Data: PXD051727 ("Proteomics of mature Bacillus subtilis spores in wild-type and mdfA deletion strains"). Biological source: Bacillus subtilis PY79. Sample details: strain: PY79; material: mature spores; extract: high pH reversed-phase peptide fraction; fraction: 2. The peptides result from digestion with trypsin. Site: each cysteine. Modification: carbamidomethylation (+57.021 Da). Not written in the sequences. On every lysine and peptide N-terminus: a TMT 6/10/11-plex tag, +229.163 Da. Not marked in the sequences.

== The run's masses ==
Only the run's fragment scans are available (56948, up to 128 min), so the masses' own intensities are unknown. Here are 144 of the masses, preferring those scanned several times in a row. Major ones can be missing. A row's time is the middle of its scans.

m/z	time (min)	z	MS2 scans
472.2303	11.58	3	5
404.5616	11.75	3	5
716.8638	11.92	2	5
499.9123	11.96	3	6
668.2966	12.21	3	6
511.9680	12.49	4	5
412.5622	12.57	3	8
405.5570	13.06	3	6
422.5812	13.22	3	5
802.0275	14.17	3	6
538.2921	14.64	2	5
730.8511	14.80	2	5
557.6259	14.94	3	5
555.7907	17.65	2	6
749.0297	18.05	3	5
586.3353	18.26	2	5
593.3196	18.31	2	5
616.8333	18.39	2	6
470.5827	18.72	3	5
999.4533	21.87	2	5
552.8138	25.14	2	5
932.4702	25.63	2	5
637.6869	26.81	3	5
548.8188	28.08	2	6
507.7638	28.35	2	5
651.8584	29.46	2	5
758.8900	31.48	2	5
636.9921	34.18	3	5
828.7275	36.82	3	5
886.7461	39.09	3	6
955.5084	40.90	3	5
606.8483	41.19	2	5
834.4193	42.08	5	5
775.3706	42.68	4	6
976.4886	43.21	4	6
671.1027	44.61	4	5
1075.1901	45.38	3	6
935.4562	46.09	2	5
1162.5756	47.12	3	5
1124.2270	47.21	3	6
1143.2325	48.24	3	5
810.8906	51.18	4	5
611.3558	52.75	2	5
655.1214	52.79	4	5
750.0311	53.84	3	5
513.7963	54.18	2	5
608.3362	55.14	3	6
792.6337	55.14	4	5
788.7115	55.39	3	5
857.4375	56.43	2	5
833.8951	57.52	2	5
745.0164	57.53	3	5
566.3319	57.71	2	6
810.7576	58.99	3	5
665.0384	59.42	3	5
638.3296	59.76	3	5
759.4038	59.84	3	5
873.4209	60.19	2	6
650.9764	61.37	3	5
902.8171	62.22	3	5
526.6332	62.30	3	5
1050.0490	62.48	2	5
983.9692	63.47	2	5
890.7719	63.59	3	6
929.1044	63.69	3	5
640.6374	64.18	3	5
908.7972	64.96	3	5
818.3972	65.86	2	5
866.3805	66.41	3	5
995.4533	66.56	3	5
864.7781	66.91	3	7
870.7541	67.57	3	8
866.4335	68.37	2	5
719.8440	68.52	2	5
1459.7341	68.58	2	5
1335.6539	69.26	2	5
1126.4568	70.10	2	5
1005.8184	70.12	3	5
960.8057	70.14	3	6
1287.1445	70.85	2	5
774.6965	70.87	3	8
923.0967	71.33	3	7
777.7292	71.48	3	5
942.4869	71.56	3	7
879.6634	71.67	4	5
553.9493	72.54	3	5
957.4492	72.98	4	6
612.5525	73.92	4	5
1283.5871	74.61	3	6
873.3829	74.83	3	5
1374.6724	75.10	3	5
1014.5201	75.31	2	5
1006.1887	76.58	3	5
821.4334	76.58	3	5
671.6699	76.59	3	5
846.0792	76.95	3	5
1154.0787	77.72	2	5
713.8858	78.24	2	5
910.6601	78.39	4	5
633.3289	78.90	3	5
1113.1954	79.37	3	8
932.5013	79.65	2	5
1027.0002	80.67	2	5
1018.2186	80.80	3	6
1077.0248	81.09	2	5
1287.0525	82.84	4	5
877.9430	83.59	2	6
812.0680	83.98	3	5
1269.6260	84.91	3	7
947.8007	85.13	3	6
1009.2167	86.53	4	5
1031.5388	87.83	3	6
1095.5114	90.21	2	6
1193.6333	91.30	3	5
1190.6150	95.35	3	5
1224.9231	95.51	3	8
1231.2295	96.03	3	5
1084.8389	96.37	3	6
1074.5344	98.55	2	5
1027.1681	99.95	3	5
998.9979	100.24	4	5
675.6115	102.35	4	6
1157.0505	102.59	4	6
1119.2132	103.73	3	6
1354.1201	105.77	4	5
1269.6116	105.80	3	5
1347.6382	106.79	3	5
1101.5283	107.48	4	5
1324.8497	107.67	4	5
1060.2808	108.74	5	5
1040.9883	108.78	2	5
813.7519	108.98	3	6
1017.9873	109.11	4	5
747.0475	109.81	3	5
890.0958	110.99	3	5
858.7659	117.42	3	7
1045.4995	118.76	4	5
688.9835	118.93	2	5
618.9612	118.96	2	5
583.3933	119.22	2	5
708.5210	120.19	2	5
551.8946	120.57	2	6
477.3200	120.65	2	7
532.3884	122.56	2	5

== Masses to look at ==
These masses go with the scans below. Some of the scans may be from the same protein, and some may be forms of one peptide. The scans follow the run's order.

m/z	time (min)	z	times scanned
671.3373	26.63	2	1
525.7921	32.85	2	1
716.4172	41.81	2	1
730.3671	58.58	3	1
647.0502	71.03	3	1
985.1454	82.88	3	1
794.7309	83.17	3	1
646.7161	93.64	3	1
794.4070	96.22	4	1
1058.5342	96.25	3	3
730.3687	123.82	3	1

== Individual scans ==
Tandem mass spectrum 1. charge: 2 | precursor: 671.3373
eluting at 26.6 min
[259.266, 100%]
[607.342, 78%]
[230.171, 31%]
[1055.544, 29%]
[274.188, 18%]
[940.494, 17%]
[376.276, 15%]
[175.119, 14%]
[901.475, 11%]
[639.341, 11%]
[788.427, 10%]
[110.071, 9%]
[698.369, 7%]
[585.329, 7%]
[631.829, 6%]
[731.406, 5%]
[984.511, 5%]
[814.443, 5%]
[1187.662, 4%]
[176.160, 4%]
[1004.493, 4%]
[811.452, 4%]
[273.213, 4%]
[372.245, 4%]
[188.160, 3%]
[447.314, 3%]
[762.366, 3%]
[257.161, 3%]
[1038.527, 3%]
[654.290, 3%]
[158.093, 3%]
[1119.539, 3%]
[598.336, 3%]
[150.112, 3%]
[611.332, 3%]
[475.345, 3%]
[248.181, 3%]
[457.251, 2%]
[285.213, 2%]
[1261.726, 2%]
Best match: M[Oxidation]SM[Oxidation]GASLEVR (very likely)
Source protein: Asparagine synthetase [glutamine-hydrolyzing] 3 (asnO, O05272)
Peak labels: 158.093 -> y(1)-NH3, 175.119 -> y(1), 230.171 -> whole tag, 257.161 -> y(2)-NH3, 274.188 -> y(2), 585.329 -> y(5)-H2O, 639.341 -> precursor-CH4SO^2, 731.406 -> y(7), 762.366 -> b(6)-CH4SO, 814.443 -> y(8)-CH4SO, 901.475 -> y(9)-CH4SO, 1004.493 -> b(8)-CH4SO

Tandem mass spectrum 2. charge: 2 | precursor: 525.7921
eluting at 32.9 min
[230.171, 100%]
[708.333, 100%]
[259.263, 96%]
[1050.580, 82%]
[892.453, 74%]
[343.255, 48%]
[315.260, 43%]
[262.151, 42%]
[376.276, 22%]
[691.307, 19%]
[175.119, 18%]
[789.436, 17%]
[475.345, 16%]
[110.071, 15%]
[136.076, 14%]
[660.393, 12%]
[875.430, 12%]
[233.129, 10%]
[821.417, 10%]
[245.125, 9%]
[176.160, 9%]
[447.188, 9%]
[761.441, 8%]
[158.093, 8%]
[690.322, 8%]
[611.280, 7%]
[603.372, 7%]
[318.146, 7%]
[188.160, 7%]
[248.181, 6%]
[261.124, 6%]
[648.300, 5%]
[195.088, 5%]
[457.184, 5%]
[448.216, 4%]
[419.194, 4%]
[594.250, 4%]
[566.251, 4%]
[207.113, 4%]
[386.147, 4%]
Best match: IPYGESR (near certain)
Source protein: Methylated-DNA--protein-cysteine methyltransferase, constitutive (ogt, P11742)
Peak labels: 136.076 -> imm. Y, 158.093 -> y(1)-NH3, 175.119 -> y(1), 230.171 -> whole tag, 233.129 -> int. PY-CO, 245.125 -> y(2)-NH3, 261.124 -> int. PY, 262.151 -> y(2), 315.260 -> a(1), 318.146 -> int. PYG, 343.255 -> b(1), 447.188 -> int. PYGE, 448.216 -> y(4), 594.250 -> y(5)-NH3, 603.372 -> b(3), 611.280 -> y(5), 660.393 -> b(4), 690.322 -> y(6)-H2O, 691.307 -> y(6)-NH3, 708.333 -> y(6), 761.441 -> a(5), 789.436 -> b(5), 1050.580 -> precursor

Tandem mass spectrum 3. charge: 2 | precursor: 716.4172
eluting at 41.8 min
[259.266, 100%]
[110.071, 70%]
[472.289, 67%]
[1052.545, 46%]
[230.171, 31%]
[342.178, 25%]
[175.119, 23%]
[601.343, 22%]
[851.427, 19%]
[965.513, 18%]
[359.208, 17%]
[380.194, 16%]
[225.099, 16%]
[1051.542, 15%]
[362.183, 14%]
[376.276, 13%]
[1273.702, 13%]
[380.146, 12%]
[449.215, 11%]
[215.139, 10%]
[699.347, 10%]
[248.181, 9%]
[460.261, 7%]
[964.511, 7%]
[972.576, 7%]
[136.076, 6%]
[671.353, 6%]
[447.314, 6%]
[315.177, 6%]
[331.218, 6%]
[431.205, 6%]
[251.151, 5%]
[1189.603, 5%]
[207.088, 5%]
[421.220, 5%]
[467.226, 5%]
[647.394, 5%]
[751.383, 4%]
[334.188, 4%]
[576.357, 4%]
Best match: ETPNLAEAK with an M+1 precursor (very likely)
Source protein: Methylated-DNA--protein-cysteine methyltransferase, constitutive (ogt, P11742)
Peak labels: 230.171 -> whole tag, 331.218 -> a(1), 376.276 -> y(1), 447.314 -> y(2), 460.261 -> b(2), 576.357 -> y(3), 647.394 -> y(4), 671.353 -> b(4)

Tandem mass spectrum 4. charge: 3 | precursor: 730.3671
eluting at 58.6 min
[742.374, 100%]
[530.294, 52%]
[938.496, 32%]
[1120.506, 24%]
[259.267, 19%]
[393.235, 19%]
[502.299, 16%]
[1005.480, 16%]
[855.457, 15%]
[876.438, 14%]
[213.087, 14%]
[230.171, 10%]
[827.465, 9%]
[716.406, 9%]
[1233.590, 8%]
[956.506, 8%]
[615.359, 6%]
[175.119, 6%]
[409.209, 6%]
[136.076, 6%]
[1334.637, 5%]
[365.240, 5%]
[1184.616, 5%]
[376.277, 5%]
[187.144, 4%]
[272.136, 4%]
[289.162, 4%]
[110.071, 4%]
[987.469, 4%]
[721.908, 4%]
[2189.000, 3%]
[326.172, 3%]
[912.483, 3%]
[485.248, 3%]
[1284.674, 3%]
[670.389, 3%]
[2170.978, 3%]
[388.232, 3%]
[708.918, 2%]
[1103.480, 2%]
Best match: YHPDLTIDECTLNVNR (near certain)
Source protein: Uncharacterized protein YutG (yutG, O32124)
Peak labels: 110.071 -> imm. H, 136.076 -> imm. Y, 175.119 -> y(1), 213.087 -> int. PD, 230.171 -> whole tag, 272.136 -> y(2)-NH3, 289.162 -> y(2), 326.172 -> int. PDL, 365.240 -> a(1), 388.232 -> y(3), 393.235 -> b(1), 485.248 -> y(4)-NH3, 502.299 -> a(2), 530.294 -> b(2), 615.359 -> y(5), 716.406 -> y(6), 742.374 -> b(4), 827.465 -> a(5), 855.457 -> b(5), 876.438 -> y(7), 938.496 -> b(6)-H2O, 956.506 -> b(6), 987.469 -> y(8)-H2O, 1005.480 -> y(8), 1103.480 -> y(9)-NH3, 1120.506 -> y(9), 1184.616 -> b(8), 1233.590 -> y(10), 1334.637 -> y(11)

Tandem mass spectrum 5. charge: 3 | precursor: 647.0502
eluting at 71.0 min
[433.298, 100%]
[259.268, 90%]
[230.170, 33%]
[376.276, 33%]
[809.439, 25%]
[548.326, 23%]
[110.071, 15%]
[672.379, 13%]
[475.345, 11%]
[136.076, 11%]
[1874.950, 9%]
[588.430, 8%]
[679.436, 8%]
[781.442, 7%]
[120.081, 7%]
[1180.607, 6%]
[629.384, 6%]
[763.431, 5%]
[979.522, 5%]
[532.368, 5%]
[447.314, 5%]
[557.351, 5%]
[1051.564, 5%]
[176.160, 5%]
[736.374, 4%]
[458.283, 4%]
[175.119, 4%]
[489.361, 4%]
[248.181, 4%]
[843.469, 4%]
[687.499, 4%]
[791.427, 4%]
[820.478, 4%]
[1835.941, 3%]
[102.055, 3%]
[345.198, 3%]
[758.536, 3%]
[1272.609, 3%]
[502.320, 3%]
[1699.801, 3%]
Best match: DLVDHLEEAVLVK with an M+1 precursor (near certain)
Source protein: Asparagine synthetase [glutamine-hydrolyzing] 3 (asnO, O05272)
Peak labels: 102.055 -> imm. E, 110.071 -> imm. H, 230.170 -> whole tag, 345.198 -> b(1), 376.276 -> y(1), 458.283 -> b(2), 475.345 -> y(2), 557.351 -> b(3), 588.430 -> y(3), 672.379 -> b(4), 687.499 -> y(4), 758.536 -> y(5), 781.442 -> a(5), 791.427 -> b(5)-H2O, 809.439 -> b(5), 1051.564 -> b(7), 1180.607 -> b(8)

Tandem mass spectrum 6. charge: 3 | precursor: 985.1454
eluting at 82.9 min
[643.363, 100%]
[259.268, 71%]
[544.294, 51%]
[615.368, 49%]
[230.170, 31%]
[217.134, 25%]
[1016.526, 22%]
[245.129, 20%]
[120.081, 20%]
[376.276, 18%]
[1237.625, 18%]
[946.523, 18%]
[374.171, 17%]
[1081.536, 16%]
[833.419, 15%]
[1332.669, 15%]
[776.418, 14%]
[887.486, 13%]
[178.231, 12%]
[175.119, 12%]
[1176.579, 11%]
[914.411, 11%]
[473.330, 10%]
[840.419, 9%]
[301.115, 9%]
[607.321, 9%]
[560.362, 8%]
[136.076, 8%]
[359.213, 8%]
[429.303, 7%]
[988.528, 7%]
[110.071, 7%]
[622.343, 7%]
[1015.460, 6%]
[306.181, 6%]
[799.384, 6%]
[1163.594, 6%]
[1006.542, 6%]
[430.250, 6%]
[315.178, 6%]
Best match: DYYQN[Deamidated]TVQLSFDDQPFSDSPK (very likely)
Source protein: Putative 8-oxo-dGTP diphosphatase YtkD (ytkD, O35013)
Peak labels: 120.081 -> imm. F, 136.076 -> imm. Y, 230.170 -> whole tag, 376.276 -> y(1), 473.330 -> y(2), 560.362 -> y(3), 799.384 -> b(4), 914.411 -> b(5), 988.528 -> y(7)-H2O, 1006.542 -> y(7), 1015.460 -> b(6)

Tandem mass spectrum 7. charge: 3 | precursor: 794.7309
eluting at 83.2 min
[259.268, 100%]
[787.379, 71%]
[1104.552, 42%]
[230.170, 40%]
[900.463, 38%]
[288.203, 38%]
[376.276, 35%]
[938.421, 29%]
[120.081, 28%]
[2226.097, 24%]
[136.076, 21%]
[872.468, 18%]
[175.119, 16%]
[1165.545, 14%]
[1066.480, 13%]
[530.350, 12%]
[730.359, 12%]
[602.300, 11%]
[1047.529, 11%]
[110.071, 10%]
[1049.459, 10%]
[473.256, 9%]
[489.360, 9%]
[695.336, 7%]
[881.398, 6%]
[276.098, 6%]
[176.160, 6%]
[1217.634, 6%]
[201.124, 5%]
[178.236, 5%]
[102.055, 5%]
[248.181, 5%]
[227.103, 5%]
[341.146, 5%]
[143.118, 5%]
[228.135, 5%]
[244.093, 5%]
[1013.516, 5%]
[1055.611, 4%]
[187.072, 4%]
Best match: QDEQGLFGIVQGGEYEDLR (near certain)
Source protein: Queuine tRNA-ribosyltransferase (tgt, O32053)
Peak labels: 102.055 -> imm. E, 120.081 -> imm. F, 136.076 -> imm. Y, 175.119 -> y(1), 187.072 -> int. GE, 228.135 -> int. VQ, 230.170 -> whole tag, 244.093 -> int. GGE, 288.203 -> y(2), 473.256 -> b(2), 602.300 -> b(3), 695.336 -> y(5), 730.359 -> b(4), 787.379 -> b(5), 872.468 -> a(6), 881.398 -> y(7), 900.463 -> b(6), 938.421 -> y(8), 1047.529 -> b(7), 1049.459 -> y(9)-NH3, 1066.480 -> y(9), 1104.552 -> b(8), 1165.545 -> y(10), 1217.634 -> b(9)

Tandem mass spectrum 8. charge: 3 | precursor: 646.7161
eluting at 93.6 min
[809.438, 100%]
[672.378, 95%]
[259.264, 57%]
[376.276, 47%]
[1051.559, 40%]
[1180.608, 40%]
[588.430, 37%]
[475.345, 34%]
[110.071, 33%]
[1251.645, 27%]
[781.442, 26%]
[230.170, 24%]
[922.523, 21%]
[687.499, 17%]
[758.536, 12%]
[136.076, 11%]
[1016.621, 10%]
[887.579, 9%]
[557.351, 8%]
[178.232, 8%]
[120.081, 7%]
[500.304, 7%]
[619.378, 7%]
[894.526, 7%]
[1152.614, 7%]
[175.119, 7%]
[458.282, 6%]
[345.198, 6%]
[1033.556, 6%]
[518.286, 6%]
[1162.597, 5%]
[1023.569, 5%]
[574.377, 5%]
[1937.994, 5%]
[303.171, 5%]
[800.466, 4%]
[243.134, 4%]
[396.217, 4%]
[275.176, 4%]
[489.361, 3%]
Best match: DLVDHLEEAVLVK (near certain)
Source protein: Asparagine synthetase [glutamine-hydrolyzing] 3 (asnO, O05272)
Peak labels: 110.071 -> imm. H, 230.170 -> whole tag, 243.134 -> int. LE, 345.198 -> b(1), 376.276 -> y(1), 396.217 -> b(5)-H2O^2, 458.282 -> b(2), 475.345 -> y(2), 500.304 -> y(7)-NH3^2, 557.351 -> b(3), 588.430 -> y(3), 672.378 -> b(4), 687.499 -> y(4), 758.536 -> y(5), 781.442 -> a(5), 809.438 -> b(5), 887.579 -> y(6), 894.526 -> a(6), 922.523 -> b(6), 1016.621 -> y(7), 1023.569 -> a(7), 1033.556 -> b(7)-H2O, 1051.559 -> b(7), 1152.614 -> a(8), 1162.597 -> b(8)-H2O, 1180.608 -> b(8), 1251.645 -> b(9)

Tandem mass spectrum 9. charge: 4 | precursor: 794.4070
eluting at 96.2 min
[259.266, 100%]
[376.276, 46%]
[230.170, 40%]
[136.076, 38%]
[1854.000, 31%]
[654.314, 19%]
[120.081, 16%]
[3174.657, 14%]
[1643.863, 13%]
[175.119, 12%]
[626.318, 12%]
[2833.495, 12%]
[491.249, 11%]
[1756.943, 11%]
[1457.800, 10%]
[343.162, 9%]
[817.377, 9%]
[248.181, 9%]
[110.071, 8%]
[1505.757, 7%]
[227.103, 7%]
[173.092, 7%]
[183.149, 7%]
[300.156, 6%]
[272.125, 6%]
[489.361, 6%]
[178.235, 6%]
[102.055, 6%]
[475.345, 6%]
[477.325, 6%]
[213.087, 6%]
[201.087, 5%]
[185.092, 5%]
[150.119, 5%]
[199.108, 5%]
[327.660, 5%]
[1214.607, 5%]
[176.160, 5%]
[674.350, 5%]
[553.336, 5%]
Best match: M[Oxidation]NYYTTAETPLGELIIAEEEDRITR with an M+1 precursor (very likely)
Source protein: Methylated-DNA--protein-cysteine methyltransferase, constitutive (ogt, P11742)
Peak labels: 102.055 -> imm. E, 136.076 -> imm. Y, 175.119 -> y(1), 230.170 -> whole tag, 300.156 -> int. LGE, 491.249 -> b(2), 626.318 -> a(3), 654.314 -> b(3), 817.377 -> b(4), 1214.607 -> y(10)-NH3, 1457.800 -> y(12), 1643.863 -> y(14), 1756.943 -> y(15), 1854.000 -> y(16)

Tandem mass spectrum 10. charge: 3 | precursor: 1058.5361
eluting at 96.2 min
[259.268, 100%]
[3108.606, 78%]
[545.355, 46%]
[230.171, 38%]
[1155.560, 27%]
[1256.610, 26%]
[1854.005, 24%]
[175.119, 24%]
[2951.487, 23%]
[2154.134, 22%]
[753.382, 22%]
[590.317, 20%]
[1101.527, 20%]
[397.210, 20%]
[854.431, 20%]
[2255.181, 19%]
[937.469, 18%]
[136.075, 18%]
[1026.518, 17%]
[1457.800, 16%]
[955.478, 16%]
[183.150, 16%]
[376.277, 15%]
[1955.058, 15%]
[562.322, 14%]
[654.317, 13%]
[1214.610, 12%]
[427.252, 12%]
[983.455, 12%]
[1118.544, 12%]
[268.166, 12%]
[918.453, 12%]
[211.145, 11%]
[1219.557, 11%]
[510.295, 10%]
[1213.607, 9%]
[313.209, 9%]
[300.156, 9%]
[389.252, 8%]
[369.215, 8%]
Best match: M[Oxidation]NYYTTAETPLGELIIAEEEDRITR (very likely)
Source protein: Methylated-DNA--protein-cysteine methyltransferase, constitutive (ogt, P11742)
Peak labels: 136.075 -> imm. Y, 175.119 -> y(1), 230.171 -> whole tag, 268.166 -> int. PLG, 300.156 -> int. LGE, 369.215 -> int. TPLG, 389.252 -> y(3), 397.210 -> int. PLGE, 427.252 -> b(2)-CH4SO, 510.295 -> int. PLGEL, 545.355 -> y(4), 590.317 -> b(3)-CH4SO, 654.317 -> b(3), 753.382 -> b(4)-CH4SO, 854.431 -> b(5)-CH4SO, 955.478 -> b(6)-CH4SO, 1026.518 -> b(7)-CH4SO, 1101.527 -> y(9)-NH3, 1118.544 -> y(9), 1155.560 -> b(8)-CH4SO, 1213.607 -> y(10)-H2O, 1214.610 -> y(10)-NH3, 1219.557 -> b(8), 1256.610 -> b(9)-CH4SO, 1457.800 -> y(12), 1854.005 -> y(16), 1955.058 -> y(17)

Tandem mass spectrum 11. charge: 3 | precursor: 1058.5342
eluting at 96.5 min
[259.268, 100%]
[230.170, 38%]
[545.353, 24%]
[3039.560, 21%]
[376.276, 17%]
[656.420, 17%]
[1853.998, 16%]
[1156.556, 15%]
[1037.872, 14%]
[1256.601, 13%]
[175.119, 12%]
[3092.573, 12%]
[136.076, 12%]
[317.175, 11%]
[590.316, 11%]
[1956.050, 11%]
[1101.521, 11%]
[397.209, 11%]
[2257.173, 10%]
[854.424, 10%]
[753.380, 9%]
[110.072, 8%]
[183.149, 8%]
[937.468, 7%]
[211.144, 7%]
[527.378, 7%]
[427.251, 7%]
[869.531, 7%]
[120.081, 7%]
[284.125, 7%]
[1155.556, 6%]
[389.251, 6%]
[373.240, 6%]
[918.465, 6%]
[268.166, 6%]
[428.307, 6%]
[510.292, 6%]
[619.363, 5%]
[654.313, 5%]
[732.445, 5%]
Same precursor as scan 10 and at about the same time. The peaks in common include that scan's b(3), y(1), y(3), y(4) and y(16).
Best match: M[Oxidation]NYYTTAETPLGELIIAEEEDRITR (very likely)
Source protein: Methylated-DNA--protein-cysteine methyltransferase, constitutive (ogt, P11742)
Peak labels: 136.076 -> imm. Y, 175.119 -> y(1), 230.170 -> whole tag, 389.251 -> y(3), 427.251 -> b(2)-CH4SO, 545.353 -> y(4), 590.316 -> b(3)-CH4SO, 654.313 -> b(3), 753.380 -> b(4)-CH4SO, 854.424 -> b(5)-CH4SO, 918.465 -> y(7), 1101.521 -> y(9)-NH3, 1155.556 -> b(8)-CH4SO, 1256.601 -> b(9)-CH4SO, 1853.998 -> y(16)

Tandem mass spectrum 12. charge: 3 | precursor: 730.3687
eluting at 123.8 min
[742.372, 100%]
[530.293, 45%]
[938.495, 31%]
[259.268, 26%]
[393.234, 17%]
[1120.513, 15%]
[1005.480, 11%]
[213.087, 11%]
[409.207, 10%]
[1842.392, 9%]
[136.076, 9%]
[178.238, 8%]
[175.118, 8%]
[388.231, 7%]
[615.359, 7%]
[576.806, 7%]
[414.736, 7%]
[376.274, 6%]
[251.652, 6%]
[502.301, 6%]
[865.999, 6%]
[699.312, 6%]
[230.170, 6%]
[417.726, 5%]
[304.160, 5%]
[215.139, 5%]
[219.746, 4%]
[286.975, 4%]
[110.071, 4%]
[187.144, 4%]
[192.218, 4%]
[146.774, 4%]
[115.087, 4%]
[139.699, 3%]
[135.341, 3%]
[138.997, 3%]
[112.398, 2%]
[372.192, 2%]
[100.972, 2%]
The same precursor as scan 4, but 65 min later. Shared peaks include scan 4's b(1), b(2), b(4), y(1), y(3), y(5), y(8) and y(9).
Best match: YHPDLTIDECTLNVNR (near certain)
Source protein: Uncharacterized protein YutG (yutG, O32124)
Peak labels: 110.071 -> imm. H, 136.076 -> imm. Y, 175.118 -> y(1), 187.144 -> int. LT-CO, 213.087 -> int. PD, 215.139 -> int. LT, 230.170 -> whole tag, 388.231 -> y(3), 393.234 -> b(1), 502.301 -> a(2), 530.293 -> b(2), 615.359 -> y(5), 742.372 -> b(4), 938.495 -> b(6)-H2O, 1005.480 -> y(8), 1120.513 -> y(9)

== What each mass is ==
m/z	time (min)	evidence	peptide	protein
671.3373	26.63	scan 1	M[Oxidation]SM[Oxidation]GASLEVR	asnO
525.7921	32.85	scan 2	IPYGESR	ogt
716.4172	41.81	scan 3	ETPNLAEAK with an M+1 precursor	ogt
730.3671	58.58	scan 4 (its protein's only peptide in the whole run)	YHPDLTIDECTLNVNR	yutG (rests on one peptide)
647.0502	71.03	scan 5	DLVDHLEEAVLVK with an M+1 precursor	asnO
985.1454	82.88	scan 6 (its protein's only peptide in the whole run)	DYYQN[Deamidated]TVQLSFDDQPFSDSPK	ytkD (rests on one peptide)
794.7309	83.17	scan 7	QDEQGLFGIVQGGEYEDLR	tgt
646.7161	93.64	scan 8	DLVDHLEEAVLVK	asnO
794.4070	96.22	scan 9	M[Oxidation]NYYTTAETPLGELIIAEEEDRITR with an M+1 precursor	ogt
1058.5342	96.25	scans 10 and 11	M[Oxidation]NYYTTAETPLGELIIAEEEDRITR	ogt
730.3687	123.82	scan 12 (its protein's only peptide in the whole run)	YHPDLTIDECTLNVNR	yutG (rests on one peptide)

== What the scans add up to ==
- Scans 1, 5 and 8: 2 peptides of Asparagine synthetase [glutamine-hydrolyzing] 3 (asnO, O05272). These scans cover residues 337-349 and 473-482 of its 614 residues.
- Scans 2, 3, 9, 10 and 11: 3 peptides of Methylated-DNA--protein-cysteine methyltransferase, constitutive (ogt, P11742). These scans cover residues 1-25, 47-55 and 91-97 of its 165 residues.